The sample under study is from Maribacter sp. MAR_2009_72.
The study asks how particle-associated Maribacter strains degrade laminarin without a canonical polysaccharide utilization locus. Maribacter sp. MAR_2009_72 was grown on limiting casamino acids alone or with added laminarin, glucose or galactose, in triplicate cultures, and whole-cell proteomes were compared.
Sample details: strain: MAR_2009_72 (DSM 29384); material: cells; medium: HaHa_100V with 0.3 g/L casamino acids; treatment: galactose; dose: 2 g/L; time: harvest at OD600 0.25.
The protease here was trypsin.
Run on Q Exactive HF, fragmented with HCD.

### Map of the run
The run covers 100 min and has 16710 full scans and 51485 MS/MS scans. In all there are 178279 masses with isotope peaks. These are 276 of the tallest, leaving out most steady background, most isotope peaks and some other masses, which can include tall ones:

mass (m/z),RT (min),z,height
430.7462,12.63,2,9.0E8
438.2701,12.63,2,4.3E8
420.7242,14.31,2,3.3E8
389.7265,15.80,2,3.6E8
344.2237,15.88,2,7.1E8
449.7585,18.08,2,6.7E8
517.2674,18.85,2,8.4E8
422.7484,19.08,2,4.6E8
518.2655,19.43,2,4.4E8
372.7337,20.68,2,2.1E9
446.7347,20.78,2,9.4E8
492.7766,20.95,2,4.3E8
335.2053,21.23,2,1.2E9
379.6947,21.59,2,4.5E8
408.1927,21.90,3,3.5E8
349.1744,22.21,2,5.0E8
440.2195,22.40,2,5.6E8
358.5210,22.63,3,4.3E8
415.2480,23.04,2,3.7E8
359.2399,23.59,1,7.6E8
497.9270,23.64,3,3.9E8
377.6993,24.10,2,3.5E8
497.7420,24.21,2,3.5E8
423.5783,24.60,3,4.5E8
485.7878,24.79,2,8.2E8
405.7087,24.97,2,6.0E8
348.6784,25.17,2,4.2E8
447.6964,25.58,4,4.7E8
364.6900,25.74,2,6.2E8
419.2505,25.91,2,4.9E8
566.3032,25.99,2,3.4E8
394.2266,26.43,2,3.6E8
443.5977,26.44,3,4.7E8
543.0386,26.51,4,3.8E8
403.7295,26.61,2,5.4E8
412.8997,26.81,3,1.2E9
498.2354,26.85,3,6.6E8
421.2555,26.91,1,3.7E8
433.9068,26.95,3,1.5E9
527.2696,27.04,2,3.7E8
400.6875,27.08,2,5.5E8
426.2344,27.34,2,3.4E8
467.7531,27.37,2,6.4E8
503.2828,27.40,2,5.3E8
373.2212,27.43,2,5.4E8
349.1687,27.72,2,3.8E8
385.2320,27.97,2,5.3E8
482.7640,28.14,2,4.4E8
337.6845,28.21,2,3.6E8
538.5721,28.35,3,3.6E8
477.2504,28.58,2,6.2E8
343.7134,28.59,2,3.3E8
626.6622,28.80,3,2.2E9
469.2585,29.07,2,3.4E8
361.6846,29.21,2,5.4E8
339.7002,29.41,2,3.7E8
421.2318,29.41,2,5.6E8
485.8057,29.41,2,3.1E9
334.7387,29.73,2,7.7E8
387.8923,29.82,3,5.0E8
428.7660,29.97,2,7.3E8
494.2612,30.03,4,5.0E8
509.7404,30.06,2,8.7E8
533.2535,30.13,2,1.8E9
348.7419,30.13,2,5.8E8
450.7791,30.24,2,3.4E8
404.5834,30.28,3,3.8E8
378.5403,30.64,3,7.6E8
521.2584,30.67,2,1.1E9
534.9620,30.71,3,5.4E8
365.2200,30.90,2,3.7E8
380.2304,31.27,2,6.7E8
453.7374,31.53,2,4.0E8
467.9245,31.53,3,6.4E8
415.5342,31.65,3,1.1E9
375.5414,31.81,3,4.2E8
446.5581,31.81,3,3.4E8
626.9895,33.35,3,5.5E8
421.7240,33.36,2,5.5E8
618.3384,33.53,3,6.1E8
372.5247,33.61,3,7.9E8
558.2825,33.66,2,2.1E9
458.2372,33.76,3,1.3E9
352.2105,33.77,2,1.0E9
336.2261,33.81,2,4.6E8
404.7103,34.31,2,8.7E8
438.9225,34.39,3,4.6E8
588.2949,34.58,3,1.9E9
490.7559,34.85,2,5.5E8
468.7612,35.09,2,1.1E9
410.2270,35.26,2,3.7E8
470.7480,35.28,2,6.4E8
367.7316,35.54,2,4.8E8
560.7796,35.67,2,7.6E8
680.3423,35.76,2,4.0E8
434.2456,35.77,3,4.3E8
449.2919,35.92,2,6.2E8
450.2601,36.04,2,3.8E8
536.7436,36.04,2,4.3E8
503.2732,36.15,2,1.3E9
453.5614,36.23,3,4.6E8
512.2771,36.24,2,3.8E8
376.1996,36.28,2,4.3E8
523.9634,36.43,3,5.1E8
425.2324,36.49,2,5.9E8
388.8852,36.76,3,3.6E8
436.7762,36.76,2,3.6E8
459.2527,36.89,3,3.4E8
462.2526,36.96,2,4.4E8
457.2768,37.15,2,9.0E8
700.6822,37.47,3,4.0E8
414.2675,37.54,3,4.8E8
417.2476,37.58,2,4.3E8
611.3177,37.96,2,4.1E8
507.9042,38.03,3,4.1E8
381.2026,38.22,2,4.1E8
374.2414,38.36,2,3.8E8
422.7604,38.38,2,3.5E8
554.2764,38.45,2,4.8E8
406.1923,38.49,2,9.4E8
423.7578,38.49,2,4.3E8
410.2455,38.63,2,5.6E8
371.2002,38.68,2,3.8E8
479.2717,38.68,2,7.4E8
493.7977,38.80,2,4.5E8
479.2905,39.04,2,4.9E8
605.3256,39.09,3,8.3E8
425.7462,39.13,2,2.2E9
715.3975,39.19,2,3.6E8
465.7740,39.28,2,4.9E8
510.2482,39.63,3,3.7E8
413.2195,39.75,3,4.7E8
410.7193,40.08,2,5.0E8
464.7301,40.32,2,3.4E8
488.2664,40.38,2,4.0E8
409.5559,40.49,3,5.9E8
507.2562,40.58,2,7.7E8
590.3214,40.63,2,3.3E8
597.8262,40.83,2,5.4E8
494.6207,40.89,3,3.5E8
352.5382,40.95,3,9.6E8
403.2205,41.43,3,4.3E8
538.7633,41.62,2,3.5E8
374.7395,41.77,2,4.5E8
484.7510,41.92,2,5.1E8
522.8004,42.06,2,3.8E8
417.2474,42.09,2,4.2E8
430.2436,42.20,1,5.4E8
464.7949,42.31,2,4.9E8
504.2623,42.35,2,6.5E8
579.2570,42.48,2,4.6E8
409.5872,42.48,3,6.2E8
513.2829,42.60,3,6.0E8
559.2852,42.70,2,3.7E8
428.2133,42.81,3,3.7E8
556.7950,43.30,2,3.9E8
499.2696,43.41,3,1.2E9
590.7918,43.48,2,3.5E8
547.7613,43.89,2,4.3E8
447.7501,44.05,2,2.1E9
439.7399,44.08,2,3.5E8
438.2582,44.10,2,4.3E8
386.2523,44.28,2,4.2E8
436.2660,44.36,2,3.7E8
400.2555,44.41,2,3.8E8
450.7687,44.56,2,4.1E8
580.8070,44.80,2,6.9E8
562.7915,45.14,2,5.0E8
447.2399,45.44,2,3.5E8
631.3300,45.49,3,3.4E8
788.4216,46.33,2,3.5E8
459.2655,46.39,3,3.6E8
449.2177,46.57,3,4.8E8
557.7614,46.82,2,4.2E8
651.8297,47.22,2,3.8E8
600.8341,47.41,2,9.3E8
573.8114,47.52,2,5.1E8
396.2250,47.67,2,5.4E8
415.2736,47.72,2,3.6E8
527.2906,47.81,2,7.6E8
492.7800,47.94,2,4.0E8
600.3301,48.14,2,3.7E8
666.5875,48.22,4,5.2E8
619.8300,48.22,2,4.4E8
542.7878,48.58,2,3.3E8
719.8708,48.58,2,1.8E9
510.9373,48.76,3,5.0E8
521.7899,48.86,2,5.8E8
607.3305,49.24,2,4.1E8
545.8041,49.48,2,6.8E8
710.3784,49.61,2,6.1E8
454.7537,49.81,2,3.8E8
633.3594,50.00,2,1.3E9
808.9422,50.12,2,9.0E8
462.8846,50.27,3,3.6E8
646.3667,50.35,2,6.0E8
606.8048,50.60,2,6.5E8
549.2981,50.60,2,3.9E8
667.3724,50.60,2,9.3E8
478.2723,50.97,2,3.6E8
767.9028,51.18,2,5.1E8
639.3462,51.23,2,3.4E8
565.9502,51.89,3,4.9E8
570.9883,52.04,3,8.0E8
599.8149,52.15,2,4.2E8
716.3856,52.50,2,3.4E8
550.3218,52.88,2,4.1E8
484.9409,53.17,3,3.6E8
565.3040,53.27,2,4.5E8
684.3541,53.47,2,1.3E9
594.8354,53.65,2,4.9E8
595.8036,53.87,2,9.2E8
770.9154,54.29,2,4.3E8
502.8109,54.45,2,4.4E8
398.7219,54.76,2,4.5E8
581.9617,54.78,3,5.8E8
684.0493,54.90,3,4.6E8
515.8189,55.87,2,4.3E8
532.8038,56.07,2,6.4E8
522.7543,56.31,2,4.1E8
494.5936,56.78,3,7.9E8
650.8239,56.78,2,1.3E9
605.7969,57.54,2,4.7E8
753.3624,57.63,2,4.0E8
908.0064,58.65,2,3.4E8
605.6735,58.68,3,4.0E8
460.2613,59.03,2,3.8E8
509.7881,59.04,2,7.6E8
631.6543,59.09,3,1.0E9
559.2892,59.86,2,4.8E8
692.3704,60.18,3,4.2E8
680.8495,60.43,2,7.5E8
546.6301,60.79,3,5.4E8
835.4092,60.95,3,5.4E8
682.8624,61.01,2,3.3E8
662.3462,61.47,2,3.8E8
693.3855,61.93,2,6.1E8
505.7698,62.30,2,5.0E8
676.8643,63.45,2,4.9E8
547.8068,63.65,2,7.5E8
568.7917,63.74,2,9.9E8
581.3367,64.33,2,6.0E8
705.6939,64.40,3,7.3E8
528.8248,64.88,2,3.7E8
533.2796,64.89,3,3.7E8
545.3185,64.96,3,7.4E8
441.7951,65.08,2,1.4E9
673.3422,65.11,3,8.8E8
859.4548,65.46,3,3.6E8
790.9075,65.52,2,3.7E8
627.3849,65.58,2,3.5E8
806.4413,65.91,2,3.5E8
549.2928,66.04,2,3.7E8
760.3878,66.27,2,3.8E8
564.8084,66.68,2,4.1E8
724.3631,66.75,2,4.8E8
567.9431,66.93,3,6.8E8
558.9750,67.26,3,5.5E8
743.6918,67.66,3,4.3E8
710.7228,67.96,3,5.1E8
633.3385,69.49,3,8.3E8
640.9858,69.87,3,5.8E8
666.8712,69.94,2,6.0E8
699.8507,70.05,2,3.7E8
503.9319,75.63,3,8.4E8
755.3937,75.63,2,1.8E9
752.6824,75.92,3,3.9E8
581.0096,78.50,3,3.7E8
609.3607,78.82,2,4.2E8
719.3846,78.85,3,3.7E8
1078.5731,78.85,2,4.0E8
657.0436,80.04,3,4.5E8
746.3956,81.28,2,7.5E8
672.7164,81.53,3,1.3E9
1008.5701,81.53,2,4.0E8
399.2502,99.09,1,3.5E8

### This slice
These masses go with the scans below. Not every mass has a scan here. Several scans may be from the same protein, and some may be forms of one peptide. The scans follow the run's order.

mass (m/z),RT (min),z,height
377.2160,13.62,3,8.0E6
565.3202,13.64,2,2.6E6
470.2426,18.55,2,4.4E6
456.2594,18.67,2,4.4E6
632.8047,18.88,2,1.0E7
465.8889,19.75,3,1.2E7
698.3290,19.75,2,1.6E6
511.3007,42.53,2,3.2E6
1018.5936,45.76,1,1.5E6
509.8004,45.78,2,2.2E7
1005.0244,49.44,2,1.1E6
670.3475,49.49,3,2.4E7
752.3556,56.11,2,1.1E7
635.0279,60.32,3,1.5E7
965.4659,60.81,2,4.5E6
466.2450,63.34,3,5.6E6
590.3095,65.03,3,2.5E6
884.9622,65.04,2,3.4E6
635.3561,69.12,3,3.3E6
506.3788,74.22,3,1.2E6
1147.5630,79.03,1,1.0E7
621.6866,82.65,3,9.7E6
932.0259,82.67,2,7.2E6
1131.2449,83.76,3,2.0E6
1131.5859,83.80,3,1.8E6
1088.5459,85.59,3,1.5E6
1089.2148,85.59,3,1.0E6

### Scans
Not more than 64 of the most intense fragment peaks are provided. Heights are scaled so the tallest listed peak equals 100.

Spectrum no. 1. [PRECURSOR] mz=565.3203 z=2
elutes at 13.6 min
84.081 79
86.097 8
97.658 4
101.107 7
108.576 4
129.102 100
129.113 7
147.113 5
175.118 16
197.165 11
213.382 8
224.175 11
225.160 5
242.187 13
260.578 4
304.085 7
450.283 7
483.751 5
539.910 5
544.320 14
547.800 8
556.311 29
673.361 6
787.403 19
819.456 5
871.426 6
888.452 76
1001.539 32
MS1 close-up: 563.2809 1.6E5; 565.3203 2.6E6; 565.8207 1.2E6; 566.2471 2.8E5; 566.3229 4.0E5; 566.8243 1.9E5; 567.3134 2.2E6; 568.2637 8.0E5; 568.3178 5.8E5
Call: KLTNEQQLR [secure, 99%]
Identified fragments: 175.118 (y1); 544.320 (y4); 673.361 (y5); 787.403 (y6); 888.452 (y7); 1001.539 (y8); 242.187 (b2); 871.426 (y7-17); 224.175 (b2-18); 225.160 (b2-17); 101.107 (a1); 556.311 (precursor-18^2+); 84.081 (imm K-17); 86.097 (imm L/I); 129.113 (imm R)

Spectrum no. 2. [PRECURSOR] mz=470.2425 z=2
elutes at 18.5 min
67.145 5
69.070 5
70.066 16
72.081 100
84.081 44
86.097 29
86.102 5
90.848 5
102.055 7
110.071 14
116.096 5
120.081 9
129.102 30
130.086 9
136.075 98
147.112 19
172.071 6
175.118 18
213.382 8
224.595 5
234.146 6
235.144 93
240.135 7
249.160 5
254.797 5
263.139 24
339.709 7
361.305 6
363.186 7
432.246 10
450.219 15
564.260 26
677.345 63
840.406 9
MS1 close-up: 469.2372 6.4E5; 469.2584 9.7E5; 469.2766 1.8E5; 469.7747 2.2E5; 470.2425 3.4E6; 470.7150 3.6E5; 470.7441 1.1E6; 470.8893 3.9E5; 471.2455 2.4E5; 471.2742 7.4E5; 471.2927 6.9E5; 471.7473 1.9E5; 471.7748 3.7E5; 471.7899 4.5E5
Call: VYLNSSEK [secure, 99%]
Protein: histidine kinase (SAMN05192540_2602, A0A1H4QK93, Maribacter dokdonensis)
Identified fragments: 147.112 (y1); 363.186 (y3); 450.219 (y4); 564.260 (y5); 677.345 (y6); 840.406 (y7); 263.139 (b2); 129.102 (y1-18); 130.086 (y1-17); 235.144 (a2); 72.081 (imm V); 84.081 (imm K-17); 86.097 (imm L/I); 102.055 (imm E); 136.075 (imm Y)

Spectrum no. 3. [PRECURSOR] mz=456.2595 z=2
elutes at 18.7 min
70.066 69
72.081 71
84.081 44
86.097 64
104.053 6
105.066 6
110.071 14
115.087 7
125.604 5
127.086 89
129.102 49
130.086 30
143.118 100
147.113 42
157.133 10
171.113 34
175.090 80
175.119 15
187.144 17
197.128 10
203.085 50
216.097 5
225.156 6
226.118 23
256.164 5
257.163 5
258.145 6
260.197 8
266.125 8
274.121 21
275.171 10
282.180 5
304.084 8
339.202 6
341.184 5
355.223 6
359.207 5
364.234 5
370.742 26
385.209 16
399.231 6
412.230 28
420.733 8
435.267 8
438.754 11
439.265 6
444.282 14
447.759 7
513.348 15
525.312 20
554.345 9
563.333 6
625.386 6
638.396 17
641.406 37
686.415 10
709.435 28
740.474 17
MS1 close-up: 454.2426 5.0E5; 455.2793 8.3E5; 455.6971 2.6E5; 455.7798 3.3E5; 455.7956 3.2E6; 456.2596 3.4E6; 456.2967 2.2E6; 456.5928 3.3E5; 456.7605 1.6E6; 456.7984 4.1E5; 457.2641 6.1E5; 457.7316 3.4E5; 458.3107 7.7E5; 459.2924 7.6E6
Call: AMALIHQK [secure, 99%]
Protein: histidine kinase (SAMN05192540_2602, A0A1H4QK93, Maribacter dokdonensis)
Identified fragments: 147.113 (y1); 275.171 (y2); 412.230 (y3); 525.312 (y4); 638.396 (y5); 709.435 (y6); 355.223 (y6^2+); 203.085 (b2); 274.121 (b3); 129.102 (y1-18); 130.086 (y1-17); 257.163 (y2-18); 258.145 (y2-17); 175.090 (a2); 364.234 (int. LIH); 84.081 (imm K-17); 86.097 (imm L/I); 104.053 (imm M); 110.071 (imm H)

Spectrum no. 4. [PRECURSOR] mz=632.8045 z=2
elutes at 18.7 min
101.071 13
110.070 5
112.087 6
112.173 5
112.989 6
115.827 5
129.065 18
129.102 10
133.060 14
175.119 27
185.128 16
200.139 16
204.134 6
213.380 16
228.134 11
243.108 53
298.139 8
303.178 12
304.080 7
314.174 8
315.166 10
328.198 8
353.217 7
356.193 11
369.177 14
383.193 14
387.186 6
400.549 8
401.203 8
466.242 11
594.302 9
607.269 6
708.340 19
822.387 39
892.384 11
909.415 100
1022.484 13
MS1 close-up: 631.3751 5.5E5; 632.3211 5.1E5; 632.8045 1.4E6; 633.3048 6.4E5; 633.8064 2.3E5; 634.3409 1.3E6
Call: GANLSNNQYQR [secure, 99%]
Identified fragments: 175.119 (y1); 303.178 (y2); 466.242 (y3); 594.302 (y4); 708.340 (y5); 822.387 (y6); 909.415 (y7); 129.065 (b2); 243.108 (b3); 356.193 (b4); 892.384 (y7-17); 101.071 (a2); 328.198 (a4); 200.139 (int. NL-28); 228.134 (int. NL); 315.166 (int. NLS); 112.087 (imm R-17)

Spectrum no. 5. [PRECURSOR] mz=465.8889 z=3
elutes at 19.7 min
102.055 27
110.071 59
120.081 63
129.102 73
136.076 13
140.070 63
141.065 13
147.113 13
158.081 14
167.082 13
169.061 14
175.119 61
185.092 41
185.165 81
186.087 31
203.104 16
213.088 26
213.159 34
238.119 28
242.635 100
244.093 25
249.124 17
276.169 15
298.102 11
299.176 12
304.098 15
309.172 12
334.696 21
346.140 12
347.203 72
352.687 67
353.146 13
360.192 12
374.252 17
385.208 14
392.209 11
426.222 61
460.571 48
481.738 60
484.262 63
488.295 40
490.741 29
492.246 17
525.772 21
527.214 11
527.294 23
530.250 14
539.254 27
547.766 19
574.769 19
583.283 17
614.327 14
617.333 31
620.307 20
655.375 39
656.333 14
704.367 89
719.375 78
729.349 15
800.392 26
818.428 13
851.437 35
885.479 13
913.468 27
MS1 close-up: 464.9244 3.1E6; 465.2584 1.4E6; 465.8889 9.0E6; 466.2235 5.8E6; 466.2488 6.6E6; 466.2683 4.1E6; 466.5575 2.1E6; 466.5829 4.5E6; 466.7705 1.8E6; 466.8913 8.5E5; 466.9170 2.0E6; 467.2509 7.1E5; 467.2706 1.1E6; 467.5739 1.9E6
Call: ETANEFSENAKR [secure, 99%]
Identified fragments: 175.119 (y1); 374.252 (y3); 488.295 (y4); 617.333 (y5); 309.172 (y5^2+); 704.367 (y6); 352.687 (y6^2+); 851.437 (y7); 426.222 (y7^2+); 490.741 (y8^2+); 547.766 (y9^2+); 583.283 (y10^2+); 481.738 (y8-18^2+); 539.254 (y9-17^2+); 574.769 (y10-17^2+); 213.088 (b2-18); 527.214 (b5-18); 102.055 (a1); 203.104 (a2); 120.081 (imm F)

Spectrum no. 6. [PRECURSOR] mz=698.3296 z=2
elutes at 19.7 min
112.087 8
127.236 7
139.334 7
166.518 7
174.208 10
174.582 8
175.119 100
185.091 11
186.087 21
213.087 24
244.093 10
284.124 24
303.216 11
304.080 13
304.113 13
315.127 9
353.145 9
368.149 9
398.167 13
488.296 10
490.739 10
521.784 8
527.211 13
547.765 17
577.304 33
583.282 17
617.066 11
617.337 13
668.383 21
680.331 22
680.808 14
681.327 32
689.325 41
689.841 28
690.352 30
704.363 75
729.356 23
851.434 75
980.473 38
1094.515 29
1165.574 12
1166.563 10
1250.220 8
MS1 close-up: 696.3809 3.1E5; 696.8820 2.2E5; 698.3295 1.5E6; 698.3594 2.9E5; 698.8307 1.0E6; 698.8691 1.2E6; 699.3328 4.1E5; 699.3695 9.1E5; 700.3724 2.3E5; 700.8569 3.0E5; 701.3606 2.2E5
Same neutral mass as scan 5, in a different charge state and at about the same time. Recurring here: that scan's y1, y4, y5, y6, y7, y8^2+, y9^2+ and y10^2+.
Call: ETANEFSENAKR [secure, 99%]
Identified fragments: 175.119 (y1); 303.216 (y2); 488.296 (y4); 617.337 (y5); 704.363 (y6); 851.434 (y7); 980.473 (y8); 490.739 (y8^2+); 1094.515 (y9); 547.765 (y9^2+); 1165.574 (y10); 583.282 (y10^2+); 213.087 (b2-18); 284.124 (b3-18); 398.167 (b4-18); 527.211 (b5-18); 689.325 (precursor-18^2+); 186.087 (int. AN); 244.093 (int. NE); 112.087 (imm R-17)

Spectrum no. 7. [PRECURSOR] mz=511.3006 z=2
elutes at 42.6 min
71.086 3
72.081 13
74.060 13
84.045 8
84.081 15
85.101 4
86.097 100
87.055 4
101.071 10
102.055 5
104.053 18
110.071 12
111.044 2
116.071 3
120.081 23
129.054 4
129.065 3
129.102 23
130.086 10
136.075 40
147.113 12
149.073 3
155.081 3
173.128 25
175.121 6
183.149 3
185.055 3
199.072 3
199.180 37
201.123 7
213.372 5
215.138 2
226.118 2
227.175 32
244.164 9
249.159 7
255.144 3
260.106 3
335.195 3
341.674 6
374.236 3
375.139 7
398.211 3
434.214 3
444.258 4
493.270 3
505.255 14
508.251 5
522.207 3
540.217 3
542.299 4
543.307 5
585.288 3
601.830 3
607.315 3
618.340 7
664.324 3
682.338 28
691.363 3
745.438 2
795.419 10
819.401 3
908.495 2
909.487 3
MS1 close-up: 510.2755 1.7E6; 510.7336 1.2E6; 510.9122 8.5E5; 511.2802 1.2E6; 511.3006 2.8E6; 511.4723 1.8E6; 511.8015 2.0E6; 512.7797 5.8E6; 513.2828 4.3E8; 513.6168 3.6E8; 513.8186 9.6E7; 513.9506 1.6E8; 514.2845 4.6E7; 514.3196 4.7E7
Call: ILLPSYTSK [secure, 99%]
Identified fragments: 147.113 (y1); 335.195 (y3); 585.288 (y5); 682.338 (y6); 341.674 (y6^2+); 795.419 (y7); 398.211 (y7^2+); 908.495 (y8); 227.175 (b2); 129.102 (y1-18); 130.086 (y1-17); 664.324 (y6-18); 199.180 (a2); 74.060 (imm T); 84.081 (imm K-17); 86.097 (imm L/I); 136.075 (imm Y)

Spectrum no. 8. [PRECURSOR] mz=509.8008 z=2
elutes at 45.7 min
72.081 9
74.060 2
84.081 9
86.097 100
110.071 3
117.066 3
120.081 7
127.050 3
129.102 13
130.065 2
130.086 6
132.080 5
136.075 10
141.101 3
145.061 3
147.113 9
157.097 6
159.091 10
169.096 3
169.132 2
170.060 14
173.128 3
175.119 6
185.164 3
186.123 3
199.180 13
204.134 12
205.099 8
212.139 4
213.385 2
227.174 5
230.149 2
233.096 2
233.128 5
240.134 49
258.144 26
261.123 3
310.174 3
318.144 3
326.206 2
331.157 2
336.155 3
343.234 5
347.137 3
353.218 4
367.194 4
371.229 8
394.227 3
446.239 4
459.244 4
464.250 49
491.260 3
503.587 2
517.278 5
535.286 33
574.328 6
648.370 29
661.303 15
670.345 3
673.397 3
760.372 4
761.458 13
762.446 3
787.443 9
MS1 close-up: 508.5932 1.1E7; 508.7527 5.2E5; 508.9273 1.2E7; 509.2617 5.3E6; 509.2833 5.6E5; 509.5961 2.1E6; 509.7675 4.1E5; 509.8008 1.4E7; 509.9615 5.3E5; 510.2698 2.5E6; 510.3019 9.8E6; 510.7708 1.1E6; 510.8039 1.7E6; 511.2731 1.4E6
Call: GSLLIAPYGK [secure, 99%]
Identified fragments: 147.113 (y1); 204.134 (y2); 367.194 (y3); 464.250 (y4); 535.286 (y5); 648.370 (y6); 761.458 (y7); 145.061 (b2); 258.144 (b3); 371.229 (b4); 129.102 (y1-18); 130.086 (y1-17); 186.123 (y2-18); 446.239 (y4-18); 127.050 (b2-18); 240.134 (b3-18); 353.218 (b4-18); 117.066 (a2); 230.149 (a3); 343.234 (a4); 141.101 (int. AP-28); 169.096 (int. AP); 199.180 (int. LL-28); 227.174 (int. LL); 233.128 (int. PY-28); 261.123 (int. PY); 318.144 (int. PYG); 84.081 (imm K-17); 86.097 (imm L/I); 136.075 (imm Y)

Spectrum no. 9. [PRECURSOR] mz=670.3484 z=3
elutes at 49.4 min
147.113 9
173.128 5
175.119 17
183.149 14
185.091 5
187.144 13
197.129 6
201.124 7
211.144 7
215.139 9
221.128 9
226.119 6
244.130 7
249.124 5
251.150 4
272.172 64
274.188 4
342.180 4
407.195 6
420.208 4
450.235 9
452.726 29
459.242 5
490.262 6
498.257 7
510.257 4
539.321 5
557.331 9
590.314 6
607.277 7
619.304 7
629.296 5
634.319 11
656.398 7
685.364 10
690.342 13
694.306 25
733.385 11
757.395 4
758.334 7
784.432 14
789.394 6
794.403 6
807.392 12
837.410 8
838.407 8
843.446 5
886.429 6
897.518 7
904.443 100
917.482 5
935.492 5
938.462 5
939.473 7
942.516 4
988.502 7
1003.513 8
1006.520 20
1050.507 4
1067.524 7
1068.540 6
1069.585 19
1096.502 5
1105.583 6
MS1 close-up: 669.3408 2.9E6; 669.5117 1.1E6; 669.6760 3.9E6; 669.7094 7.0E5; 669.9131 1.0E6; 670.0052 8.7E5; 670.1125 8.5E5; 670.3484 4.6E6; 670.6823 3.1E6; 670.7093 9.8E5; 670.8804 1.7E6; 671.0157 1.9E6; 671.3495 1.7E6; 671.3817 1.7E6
Call: GKDVAYVTTAVPLSAEMEK [secure, 99%]
Identified fragments: 147.113 (y1); 407.195 (y3); 607.277 (y5); 694.306 (y6); 807.392 (y7); 904.443 (y8); 452.726 (y8^2+); 1003.513 (y9); 634.319 (b6); 733.385 (b7); 1006.520 (b10); 1105.583 (b11); 886.429 (y8-18); 459.242 (b9-18^2+); 988.502 (b10-18); 173.128 (int. VT-28); 183.149 (int. PL-28); 197.129 (int. VP); 201.124 (int. VT); 211.144 (int. PL); 244.130 (int. KD); 498.257 (int. PLSAE); 629.296 (int. PLSAEM)

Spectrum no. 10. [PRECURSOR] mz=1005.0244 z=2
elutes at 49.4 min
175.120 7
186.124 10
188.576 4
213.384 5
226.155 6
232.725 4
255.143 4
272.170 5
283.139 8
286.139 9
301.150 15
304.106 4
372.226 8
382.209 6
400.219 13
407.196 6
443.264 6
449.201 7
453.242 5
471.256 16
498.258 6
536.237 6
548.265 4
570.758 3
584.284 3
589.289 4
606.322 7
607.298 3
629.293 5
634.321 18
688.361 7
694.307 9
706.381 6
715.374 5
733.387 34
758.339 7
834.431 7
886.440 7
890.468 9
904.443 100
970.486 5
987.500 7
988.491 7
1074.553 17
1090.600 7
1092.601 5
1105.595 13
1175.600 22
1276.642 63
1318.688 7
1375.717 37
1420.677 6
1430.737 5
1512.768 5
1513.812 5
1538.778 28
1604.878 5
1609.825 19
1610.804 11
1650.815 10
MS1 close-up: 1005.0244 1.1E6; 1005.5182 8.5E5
The same neutral mass as scan 9, in a different charge state and at about the same time. The peaks in common include scan 9's b6, b7, b11, y3, y6 and y8.
Call: GKDVAYVTTAVPLSAEMEK [probable, 90%]
Identified fragments: 407.196 (y3); 536.237 (y4); 694.307 (y6); 904.443 (y8); 1074.553 (y10); 1175.600 (y11); 1276.642 (y12); 1375.717 (y13); 688.361 (y13^2+); 1538.778 (y14); 1609.825 (y15); 186.124 (b2); 301.150 (b3); 400.219 (b4); 471.256 (b5); 634.321 (b6); 733.387 (b7); 834.431 (b8); 1105.595 (b11); 886.440 (y8-18); 283.139 (b3-18); 382.209 (b4-18); 453.242 (b5-18); 715.374 (b7-18); 372.226 (a4); 443.264 (a5); 606.322 (a6); 286.139 (int. DVA); 449.201 (int. DVAY); 498.258 (int. PLSAE); 629.293 (int. PLSAEM)

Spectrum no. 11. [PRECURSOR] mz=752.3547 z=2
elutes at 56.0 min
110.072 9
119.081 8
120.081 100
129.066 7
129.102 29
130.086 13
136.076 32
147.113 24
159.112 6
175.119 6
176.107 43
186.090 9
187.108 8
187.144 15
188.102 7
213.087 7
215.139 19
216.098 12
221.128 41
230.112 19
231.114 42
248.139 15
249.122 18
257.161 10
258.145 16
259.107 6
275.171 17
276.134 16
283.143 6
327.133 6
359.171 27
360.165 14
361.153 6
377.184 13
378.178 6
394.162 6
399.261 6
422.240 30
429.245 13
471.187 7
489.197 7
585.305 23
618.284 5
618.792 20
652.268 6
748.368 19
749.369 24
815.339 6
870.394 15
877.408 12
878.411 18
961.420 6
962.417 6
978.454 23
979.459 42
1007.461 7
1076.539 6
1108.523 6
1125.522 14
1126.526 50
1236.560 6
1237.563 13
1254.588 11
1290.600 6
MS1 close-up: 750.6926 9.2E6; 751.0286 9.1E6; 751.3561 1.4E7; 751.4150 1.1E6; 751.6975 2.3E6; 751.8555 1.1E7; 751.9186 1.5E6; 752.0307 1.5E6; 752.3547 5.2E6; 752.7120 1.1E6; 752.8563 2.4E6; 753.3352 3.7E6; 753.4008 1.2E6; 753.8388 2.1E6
Call: unidentified
Seems to contain ions of: FTQFTEYYFQK, 2+, precursor 751.35. Ions: 147.113 (y1); 249.122 (b2); 275.171 (y2); 377.184 (b3); 422.240 (y3); 585.305 (y4); 748.368 (y5); 877.408 (y6); 978.454 (y7); 1125.522 (y8)

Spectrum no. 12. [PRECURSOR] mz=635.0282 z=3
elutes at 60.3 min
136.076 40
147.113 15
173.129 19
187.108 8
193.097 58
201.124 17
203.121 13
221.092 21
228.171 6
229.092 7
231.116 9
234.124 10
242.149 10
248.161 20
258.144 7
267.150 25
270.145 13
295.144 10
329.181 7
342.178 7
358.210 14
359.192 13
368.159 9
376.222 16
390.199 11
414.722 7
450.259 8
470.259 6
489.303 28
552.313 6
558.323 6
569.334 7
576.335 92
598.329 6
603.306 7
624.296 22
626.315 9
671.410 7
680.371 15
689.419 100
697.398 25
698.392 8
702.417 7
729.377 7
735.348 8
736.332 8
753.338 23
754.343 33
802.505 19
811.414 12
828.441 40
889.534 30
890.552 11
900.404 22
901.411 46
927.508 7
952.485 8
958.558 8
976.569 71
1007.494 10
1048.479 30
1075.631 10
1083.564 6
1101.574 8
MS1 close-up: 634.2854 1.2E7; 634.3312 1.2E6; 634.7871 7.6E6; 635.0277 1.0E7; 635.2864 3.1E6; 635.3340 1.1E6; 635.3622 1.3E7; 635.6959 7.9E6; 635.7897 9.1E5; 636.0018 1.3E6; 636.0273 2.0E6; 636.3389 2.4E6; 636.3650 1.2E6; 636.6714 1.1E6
Call: VKNNLQMVSSLLSLQTK [secure, 99%]
Protein: histidine kinase (SAMN05192540_2602, A0A1H4QK93, Maribacter dokdonensis)
Identified fragments: 147.113 (y1); 248.161 (y2); 376.222 (y3); 489.303 (y4); 576.335 (y5); 689.419 (y6); 802.505 (y7); 889.534 (y8); 976.569 (y9); 1075.631 (y10); 228.171 (b2); 569.334 (b5); 697.398 (b6); 828.441 (b7); 414.722 (b7^2+); 927.508 (b8); 1101.574 (b10); 358.210 (y3-18); 359.192 (y3-17); 558.323 (y5-18); 671.410 (y6-18); 958.558 (y9-18); 552.313 (b5-17); 680.371 (b6-17); 811.414 (b7-17); 1083.564 (b10-18); 173.129 (int. SL-28); 187.108 (int. VS); 201.124 (int. SL); 203.121 (int. MV-28); 229.092 (int. NN); 231.116 (int. MV); 242.149 (int. LQ); 329.181 (int. SLQ); 342.178 (int. NNL)
Likely also present: GYFFESFNEK, 2+, precursor 634.29. Ions: 221.092 (b2); 368.159 (b3); 390.199 (y3); 624.296 (y5); 753.338 (y6); 900.404 (y7)

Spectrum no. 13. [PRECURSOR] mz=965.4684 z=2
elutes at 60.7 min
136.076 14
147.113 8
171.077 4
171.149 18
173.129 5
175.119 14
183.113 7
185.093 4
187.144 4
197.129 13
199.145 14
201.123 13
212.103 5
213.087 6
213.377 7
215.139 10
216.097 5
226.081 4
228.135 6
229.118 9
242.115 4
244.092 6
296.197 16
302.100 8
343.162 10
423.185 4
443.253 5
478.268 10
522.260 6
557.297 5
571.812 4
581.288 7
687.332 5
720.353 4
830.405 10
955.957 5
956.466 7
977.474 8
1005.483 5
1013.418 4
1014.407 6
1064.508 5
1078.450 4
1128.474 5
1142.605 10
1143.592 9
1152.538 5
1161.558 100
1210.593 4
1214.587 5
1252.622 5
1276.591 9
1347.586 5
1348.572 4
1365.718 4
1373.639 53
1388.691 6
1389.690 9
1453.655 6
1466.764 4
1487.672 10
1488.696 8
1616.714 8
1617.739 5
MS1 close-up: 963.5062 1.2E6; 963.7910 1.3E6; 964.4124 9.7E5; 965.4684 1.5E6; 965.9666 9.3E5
Call: LTVENPDPSFSYEYLR [secure, 99%]
Identified fragments: 175.119 (y1); 830.405 (y6); 977.474 (y7); 1064.508 (y8); 1161.558 (y9); 581.288 (y9^2+); 1276.591 (y10); 1373.639 (y11); 687.332 (y11^2+); 1487.672 (y12); 1616.714 (y13); 215.139 (b2); 443.253 (b4); 557.297 (b5); 197.129 (b2-18); 296.197 (b3-18); 187.144 (a2); 956.466 (precursor-18^2+); 173.129 (int. TV-28); 183.113 (int. TV-18); 185.093 (int. PS); 201.123 (int. TV); 212.103 (int. NP); 213.087 (int. PD); 216.097 (int. EN-28); 226.081 (int. EN-18); 229.118 (int. VE); 244.092 (int. EN); 343.162 (int. VEN); 136.076 (imm Y)

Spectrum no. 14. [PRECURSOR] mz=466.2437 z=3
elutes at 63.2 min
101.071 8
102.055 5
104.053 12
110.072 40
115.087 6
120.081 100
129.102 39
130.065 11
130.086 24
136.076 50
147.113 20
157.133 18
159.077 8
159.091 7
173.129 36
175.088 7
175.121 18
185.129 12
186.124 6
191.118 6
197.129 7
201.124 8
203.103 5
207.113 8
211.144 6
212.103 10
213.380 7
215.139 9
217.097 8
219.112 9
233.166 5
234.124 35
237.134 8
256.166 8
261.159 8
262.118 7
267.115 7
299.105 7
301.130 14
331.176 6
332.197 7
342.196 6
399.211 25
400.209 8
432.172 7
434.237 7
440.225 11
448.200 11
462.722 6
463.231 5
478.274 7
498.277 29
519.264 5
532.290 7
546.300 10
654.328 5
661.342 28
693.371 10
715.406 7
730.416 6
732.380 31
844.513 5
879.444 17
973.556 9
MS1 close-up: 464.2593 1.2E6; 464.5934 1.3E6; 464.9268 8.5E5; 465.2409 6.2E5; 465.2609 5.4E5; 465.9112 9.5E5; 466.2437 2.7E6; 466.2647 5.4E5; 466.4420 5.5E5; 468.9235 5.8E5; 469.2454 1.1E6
Call: NFAALFAYVSHR with an M+1 precursor [probable, 90%]
Identified fragments: 175.121 (y1); 399.211 (y3); 498.277 (y4); 661.342 (y5); 331.176 (y5^2+); 732.380 (y6); 879.444 (y7); 440.225 (y7^2+); 532.290 (y9^2+); 262.118 (b2); 234.124 (a2); 157.133 (int. AL-28); 185.129 (int. AL); 191.118 (int. FA-28); 219.112 (int. FA); 233.166 (int. LF-28); 256.166 (int. AAL); 261.159 (int. LF); 332.197 (int. ALF); 110.072 (imm H); 120.081 (imm F); 136.076 (imm Y)

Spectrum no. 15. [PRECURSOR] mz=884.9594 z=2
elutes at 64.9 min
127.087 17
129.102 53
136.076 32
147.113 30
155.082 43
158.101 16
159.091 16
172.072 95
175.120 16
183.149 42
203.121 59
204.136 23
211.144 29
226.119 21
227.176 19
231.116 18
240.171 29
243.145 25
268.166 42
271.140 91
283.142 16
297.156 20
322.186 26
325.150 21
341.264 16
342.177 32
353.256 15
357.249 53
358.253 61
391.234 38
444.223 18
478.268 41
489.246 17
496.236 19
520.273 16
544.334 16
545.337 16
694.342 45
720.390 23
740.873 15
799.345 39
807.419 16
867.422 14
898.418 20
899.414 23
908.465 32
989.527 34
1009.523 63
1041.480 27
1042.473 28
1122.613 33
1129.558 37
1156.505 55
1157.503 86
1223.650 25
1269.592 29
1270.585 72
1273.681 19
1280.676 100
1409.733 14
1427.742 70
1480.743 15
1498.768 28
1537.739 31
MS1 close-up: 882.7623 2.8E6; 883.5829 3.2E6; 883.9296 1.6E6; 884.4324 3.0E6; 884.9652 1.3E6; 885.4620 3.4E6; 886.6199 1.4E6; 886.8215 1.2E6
Call: GNVAFGTLTTISESPFK [secure, 99%]
Identified fragments: 147.113 (y1); 391.234 (y3); 478.268 (y4); 694.342 (y6); 807.419 (y7); 908.465 (y8); 1009.523 (y9); 1122.613 (y10); 1223.650 (y11); 1280.676 (y12); 1427.742 (y13); 1498.768 (y14); 172.072 (b2); 271.140 (b3); 342.177 (b4); 489.246 (b5); 129.102 (y1-18); 1409.733 (y13-18); 325.150 (b4-17); 243.145 (a3)

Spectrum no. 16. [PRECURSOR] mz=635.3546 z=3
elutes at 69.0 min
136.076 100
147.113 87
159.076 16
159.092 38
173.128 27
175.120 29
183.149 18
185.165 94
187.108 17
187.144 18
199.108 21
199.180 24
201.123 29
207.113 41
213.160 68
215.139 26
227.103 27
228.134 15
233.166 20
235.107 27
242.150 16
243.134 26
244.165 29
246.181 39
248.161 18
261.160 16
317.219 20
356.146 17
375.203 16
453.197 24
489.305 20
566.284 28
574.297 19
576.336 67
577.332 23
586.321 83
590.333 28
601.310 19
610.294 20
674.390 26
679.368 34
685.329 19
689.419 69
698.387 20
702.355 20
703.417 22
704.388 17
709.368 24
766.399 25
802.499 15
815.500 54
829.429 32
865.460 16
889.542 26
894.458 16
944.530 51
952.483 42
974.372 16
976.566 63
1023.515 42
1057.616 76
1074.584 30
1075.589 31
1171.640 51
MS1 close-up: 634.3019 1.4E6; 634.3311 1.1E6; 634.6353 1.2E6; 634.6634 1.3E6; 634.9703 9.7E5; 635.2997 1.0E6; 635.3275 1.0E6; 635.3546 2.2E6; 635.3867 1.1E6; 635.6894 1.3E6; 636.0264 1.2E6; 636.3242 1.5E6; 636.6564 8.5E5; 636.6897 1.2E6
Call: VKN(deam)NLQMVSSLLSLQTK [uncertain, 40%]; else VKNNLQ(deam)MVSSLLSLQTK [outside chance, 30%]; else VKNN(deam)LQMVSSLLSLQTK [outside chance, 25%]
Positional isomers that this scan does not fully resolve.
Protein: histidine kinase (SAMN05192540_2602, A0A1H4QK93, Maribacter dokdonensis)
Identified fragments, assuming the first: 147.113 (y1); 248.161 (y2); 489.305 (y4); 576.336 (y5); 689.419 (y6); 802.499 (y7); 889.542 (y8); 976.566 (y9); 698.387 (b6); 829.429 (b7); 1057.616 (y10-18)

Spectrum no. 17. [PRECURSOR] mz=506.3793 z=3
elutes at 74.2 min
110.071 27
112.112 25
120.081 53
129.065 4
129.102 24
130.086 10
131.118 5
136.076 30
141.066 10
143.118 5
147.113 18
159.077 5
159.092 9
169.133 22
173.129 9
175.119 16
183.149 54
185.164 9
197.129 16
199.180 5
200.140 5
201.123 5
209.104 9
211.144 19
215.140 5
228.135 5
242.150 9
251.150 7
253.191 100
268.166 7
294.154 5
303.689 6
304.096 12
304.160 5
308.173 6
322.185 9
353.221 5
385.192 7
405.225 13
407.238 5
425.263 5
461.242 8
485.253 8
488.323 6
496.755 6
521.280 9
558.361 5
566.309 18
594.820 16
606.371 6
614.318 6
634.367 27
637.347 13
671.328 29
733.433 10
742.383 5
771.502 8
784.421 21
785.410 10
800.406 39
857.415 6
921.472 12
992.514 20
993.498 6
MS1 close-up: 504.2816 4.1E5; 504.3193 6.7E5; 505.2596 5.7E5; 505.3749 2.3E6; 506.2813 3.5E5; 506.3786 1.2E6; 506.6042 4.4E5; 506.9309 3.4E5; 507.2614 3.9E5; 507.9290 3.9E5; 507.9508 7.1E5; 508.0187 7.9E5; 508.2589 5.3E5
Call: unassigned

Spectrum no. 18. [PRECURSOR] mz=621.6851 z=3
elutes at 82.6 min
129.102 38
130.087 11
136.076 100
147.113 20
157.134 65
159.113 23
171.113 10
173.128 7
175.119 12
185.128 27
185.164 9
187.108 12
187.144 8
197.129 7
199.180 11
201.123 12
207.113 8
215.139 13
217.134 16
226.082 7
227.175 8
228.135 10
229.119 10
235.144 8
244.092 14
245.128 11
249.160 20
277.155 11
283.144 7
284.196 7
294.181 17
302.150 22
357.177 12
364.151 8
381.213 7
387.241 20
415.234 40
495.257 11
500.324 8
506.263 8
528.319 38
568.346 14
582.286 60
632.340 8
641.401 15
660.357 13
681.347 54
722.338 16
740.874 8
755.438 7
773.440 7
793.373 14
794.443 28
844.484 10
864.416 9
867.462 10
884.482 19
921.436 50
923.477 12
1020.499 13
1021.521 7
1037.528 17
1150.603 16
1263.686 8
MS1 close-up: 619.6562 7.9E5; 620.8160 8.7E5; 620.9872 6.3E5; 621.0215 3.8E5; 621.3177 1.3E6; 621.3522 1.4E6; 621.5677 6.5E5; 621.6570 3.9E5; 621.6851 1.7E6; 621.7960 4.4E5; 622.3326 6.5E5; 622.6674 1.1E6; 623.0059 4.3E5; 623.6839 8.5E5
Call: AIPFGLILNELVSNSFK with an M+1 precursor [secure, 99%]
Protein: histidine kinase (SAMN05192540_2602, A0A1H4QK93, Maribacter dokdonensis)
Identified fragments: 147.113 (y1); 294.181 (y2); 381.213 (y3); 495.257 (y4); 582.286 (y5); 681.347 (y6); 794.443 (y7); 923.477 (y8); 1037.528 (y9); 1150.603 (y10); 1263.686 (y11); 632.340 (y11^2+); 185.128 (b2); 129.102 (y1-18); 130.087 (y1-17); 277.155 (y2-17); 1020.499 (y9-17); 157.134 (a2); 284.196 (int. GLI); 302.150 (int. PFG); 357.177 (int. LNE); 415.234 (int. IPFG); 528.319 (int. PFGLI); 641.401 (int. PFGLIL)

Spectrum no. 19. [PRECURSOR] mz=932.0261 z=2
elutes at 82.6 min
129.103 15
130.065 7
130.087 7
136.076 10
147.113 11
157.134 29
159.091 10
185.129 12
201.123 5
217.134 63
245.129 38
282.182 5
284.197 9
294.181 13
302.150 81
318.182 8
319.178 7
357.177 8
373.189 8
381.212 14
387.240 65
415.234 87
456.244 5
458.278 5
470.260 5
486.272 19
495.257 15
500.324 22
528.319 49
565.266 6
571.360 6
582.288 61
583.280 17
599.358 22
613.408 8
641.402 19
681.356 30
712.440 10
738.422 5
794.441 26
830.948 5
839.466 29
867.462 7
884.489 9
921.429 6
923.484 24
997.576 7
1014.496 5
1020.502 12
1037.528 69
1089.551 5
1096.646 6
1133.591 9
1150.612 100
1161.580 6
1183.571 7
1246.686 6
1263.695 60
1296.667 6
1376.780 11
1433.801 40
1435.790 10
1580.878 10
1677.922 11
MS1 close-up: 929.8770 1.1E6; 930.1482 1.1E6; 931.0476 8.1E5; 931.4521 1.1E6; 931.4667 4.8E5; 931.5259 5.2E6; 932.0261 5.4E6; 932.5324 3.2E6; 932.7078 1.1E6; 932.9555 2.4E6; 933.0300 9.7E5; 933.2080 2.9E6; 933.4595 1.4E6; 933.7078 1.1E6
Call: AIPFGLILNELVSNSFK with an M+1 precursor [secure, 99%]
Protein: histidine kinase (SAMN05192540_2602, A0A1H4QK93, Maribacter dokdonensis)
Identified fragments: 147.113 (y1); 294.181 (y2); 381.212 (y3); 495.257 (y4); 582.288 (y5); 681.356 (y6); 794.441 (y7); 923.484 (y8); 1037.528 (y9); 1150.612 (y10); 1263.695 (y11); 1376.780 (y12); 1433.801 (y13); 1580.878 (y14); 1677.922 (y15); 839.466 (y15^2+); 185.129 (b2); 282.182 (b3); 486.272 (b5); 599.358 (b6); 712.440 (b7); 129.103 (y1-18); 130.087 (y1-17); 565.266 (y5-17); 1020.502 (y9-17); 1133.591 (y10-17); 830.948 (y15-17^2+); 157.134 (a2); 458.278 (a5); 571.360 (a6); 217.134 (int. PF-28); 245.129 (int. PF); 284.197 (int. GLI); 302.150 (int. PFG); 318.182 (int. FGL); 357.177 (int. LNE); 415.234 (int. IPFG); 456.244 (int. NELV); 470.260 (int. ILNE); 528.319 (int. PFGLI); 641.402 (int. PFGLIL)

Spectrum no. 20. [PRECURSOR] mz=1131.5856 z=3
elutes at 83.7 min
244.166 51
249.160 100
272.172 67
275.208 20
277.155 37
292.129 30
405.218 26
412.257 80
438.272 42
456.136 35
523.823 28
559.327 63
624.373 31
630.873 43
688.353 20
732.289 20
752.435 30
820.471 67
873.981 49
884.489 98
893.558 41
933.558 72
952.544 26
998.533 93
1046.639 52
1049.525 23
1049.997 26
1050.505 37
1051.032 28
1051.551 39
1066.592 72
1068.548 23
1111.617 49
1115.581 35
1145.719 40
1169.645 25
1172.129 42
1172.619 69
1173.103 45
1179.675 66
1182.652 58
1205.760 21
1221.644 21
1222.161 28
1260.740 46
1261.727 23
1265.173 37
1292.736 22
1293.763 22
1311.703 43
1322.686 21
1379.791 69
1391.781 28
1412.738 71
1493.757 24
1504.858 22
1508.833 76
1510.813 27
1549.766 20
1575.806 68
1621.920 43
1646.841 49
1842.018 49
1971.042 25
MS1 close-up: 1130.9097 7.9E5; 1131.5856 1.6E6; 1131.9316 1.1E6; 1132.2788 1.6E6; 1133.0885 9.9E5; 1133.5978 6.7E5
Call: LYQNDDLSVIEMQGYIESLINSIQSVYKK with an M+2 precursor [secure, 98%]
Protein: histidine kinase (SAMN05192540_2602, A0A1H4QK93, Maribacter dokdonensis)
Identified fragments: 275.208 (y2); 438.272 (y3); 624.373 (y5); 752.435 (y6); 952.544 (y8); 1066.592 (y9); 1179.675 (y10); 1379.791 (y12); 1508.833 (y13); 1621.920 (y14); 1842.018 (y16); 1115.581 (y19^2+); 1172.129 (y20^2+); 1221.644 (y21^2+); 1265.173 (y22^2+); 1493.757 (y26^2+); 277.155 (b2); 405.218 (b3); 884.489 (y15-17^2+); 732.289 (b6-17); 249.160 (a2)

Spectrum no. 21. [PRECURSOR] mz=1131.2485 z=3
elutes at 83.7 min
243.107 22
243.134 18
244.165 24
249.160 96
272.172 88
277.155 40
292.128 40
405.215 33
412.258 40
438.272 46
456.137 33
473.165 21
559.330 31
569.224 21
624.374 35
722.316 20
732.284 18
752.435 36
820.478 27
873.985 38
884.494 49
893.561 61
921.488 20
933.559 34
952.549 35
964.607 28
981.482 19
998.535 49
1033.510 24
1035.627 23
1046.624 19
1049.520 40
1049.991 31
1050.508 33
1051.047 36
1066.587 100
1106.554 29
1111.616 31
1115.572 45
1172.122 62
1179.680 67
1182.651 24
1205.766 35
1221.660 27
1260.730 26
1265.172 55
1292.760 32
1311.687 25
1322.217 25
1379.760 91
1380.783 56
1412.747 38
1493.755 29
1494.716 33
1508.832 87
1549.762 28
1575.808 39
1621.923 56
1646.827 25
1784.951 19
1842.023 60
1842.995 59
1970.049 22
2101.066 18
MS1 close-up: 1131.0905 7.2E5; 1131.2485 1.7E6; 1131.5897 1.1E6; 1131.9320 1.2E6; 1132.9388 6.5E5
Call: LYQNDDLSVIEMQGYIESLINSIQSVYKK with an M+1 precursor [secure, 98%]
Protein: histidine kinase (SAMN05192540_2602, A0A1H4QK93, Maribacter dokdonensis)
Identified fragments: 438.272 (y3); 624.374 (y5); 752.435 (y6); 952.549 (y8); 1066.587 (y9); 1179.680 (y10); 1292.760 (y11); 1508.832 (y13); 1621.923 (y14); 1784.951 (y15); 1842.023 (y16); 921.488 (y16^2+); 1970.049 (y17); 2101.066 (y18); 1051.047 (y18^2+); 1115.572 (y19^2+); 1172.122 (y20^2+); 1221.660 (y21^2+); 1265.172 (y22^2+); 1493.755 (y26^2+); 277.155 (b2); 405.215 (b3); 884.494 (y15-17^2+); 1106.554 (y19-18^2+); 732.284 (b6-17); 249.160 (a2); 243.107 (int. QN); 243.134 (int. IE); 292.128 (int. YQ); 473.165 (int. QNDD)

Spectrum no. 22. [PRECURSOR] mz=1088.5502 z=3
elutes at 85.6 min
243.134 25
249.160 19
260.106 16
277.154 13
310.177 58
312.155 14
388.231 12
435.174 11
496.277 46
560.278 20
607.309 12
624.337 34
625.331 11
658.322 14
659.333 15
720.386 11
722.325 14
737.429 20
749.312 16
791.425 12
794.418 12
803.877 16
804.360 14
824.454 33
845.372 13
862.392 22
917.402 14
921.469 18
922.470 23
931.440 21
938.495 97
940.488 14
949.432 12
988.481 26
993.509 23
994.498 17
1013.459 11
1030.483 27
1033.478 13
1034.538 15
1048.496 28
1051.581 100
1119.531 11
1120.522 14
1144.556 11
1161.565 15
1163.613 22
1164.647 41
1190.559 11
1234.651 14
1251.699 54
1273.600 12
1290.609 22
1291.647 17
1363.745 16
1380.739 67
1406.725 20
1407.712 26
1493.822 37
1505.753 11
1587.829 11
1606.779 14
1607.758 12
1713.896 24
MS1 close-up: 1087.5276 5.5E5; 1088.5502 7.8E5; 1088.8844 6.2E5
Call: LYQNDDLSVIEMQGYIESLINSIQSVYK with an M+1 precursor [secure, 99%]
Protein: histidine kinase (SAMN05192540_2602, A0A1H4QK93, Maribacter dokdonensis)
Identified fragments: 310.177 (y2); 496.277 (y4); 624.337 (y5); 737.429 (y6); 824.454 (y7); 938.495 (y8); 1051.581 (y9); 1164.647 (y10); 1251.699 (y11); 1380.739 (y12); 1493.822 (y13); 1713.896 (y15); 277.154 (b2); 749.312 (b6); 862.392 (b7); 949.432 (b8); 1048.496 (b9); 1161.565 (b10); 1290.609 (b11); 607.309 (y5-17); 720.386 (y6-17); 1034.538 (y9-17); 1234.651 (y11-17); 845.372 (b7-17); 1030.483 (b9-18); 1144.556 (b10-17); 1273.600 (b11-17); 249.160 (a2); 243.134 (int. IE); 260.106 (int. MQ)

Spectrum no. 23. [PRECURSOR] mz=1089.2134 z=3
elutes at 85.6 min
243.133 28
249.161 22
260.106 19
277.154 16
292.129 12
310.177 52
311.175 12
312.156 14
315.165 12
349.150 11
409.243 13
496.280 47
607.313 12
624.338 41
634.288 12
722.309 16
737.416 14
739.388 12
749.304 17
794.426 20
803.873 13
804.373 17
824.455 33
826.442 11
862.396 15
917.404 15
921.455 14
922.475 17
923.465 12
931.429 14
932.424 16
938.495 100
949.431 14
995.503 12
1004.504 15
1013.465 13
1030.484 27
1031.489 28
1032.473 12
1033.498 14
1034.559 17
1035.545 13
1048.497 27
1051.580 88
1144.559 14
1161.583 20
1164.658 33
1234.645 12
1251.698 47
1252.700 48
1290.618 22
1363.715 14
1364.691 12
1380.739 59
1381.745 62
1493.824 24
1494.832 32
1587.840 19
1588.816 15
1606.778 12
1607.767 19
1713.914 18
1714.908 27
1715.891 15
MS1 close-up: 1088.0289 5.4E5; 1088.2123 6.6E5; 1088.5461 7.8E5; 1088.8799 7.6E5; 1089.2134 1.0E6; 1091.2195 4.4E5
Call: LYQNDDLSVIEMQGYIESLINSIQSVYK with an M+3 precursor [secure, 98%]
Protein: histidine kinase (SAMN05192540_2602, A0A1H4QK93, Maribacter dokdonensis)
Identified fragments: 310.177 (y2); 409.243 (y3); 496.280 (y4); 624.338 (y5); 737.416 (y6); 824.455 (y7); 938.495 (y8); 1051.580 (y9); 1164.658 (y10); 1251.698 (y11); 1380.739 (y12); 1493.824 (y13); 1713.914 (y15); 277.154 (b2); 634.288 (b5); 749.304 (b6); 862.396 (b7); 949.431 (b8); 1048.497 (b9); 1161.583 (b10); 1290.618 (b11); 607.313 (y5-17); 921.455 (y8-17); 1034.559 (y9-17); 1363.715 (y12-17); 931.429 (b8-18); 1030.484 (b9-18); 1144.559 (b10-17); 249.161 (a2); 243.133 (int. IE); 260.106 (int. MQ); 292.129 (int. YQ); 315.165 (int. INS); 349.150 (int. QGY); 932.424 (b8-18 M+1); 1031.489 (b9-18 M+1); 1252.700 (y11 M+1); 1381.745 (y12 M+1); 1494.832 (y13 M+1); 1714.908 (y15 M+1)

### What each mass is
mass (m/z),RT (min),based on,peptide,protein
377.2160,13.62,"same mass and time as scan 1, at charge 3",KLTNEQQLR,-
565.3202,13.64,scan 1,KLTNEQQLR,-
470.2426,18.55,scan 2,VYLNSSEK,histidine kinase (A0A1H4QK93)
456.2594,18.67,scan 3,AMALIHQK,histidine kinase (A0A1H4QK93)
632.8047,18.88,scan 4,GANLSNNQYQR,-
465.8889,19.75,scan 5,ETANEFSENAKR,-
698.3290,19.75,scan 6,ETANEFSENAKR,-
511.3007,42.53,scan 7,ILLPSYTSK,-
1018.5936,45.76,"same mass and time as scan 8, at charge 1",GSLLIAPYGK,-
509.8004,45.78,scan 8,GSLLIAPYGK,-
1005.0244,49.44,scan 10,GKDVAYVTTAVPLSAEMEK,-
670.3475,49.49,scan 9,GKDVAYVTTAVPLSAEMEK,-
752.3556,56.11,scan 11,unknown,-
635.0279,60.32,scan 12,VKNNLQMVSSLLSLQTK,histidine kinase (A0A1H4QK93)
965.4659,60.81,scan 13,LTVENPDPSFSYEYLR,-
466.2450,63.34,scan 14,NFAALFAYVSHR with an M+1 precursor,-
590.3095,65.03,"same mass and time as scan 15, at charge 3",GNVAFGTLTTISESPFK,-
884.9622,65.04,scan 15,GNVAFGTLTTISESPFK,-
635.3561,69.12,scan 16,VKN(deam)NLQMVSSLLSLQTK (site uncertain),histidine kinase (A0A1H4QK93)
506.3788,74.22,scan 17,unknown,-
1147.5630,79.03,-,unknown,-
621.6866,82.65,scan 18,AIPFGLILNELVSNSFK with an M+1 precursor,histidine kinase (A0A1H4QK93)
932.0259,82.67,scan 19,AIPFGLILNELVSNSFK with an M+1 precursor,histidine kinase (A0A1H4QK93)
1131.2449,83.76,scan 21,LYQNDDLSVIEMQGYIESLINSIQSVYKK with an M+1 precursor,histidine kinase (A0A1H4QK93)
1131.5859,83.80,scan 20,LYQNDDLSVIEMQGYIESLINSIQSVYKK with an M+2 precursor,histidine kinase (A0A1H4QK93)
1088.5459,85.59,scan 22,LYQNDDLSVIEMQGYIESLINSIQSVYK with an M+1 precursor,histidine kinase (A0A1H4QK93)
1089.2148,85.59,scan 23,LYQNDDLSVIEMQGYIESLINSIQSVYK with an M+3 precursor,histidine kinase (A0A1H4QK93)

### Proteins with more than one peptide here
- Scans 2, 3, 12, 16, 18, 19, 20, 21, 22 and 23: 6 peptides of histidine kinase (SAMN05192540_2602, A0A1H4QK93, Maribacter dokdonensis). These scans cover residues 73-80, 468-484, 504-540 and 561-577 of its 656 residues.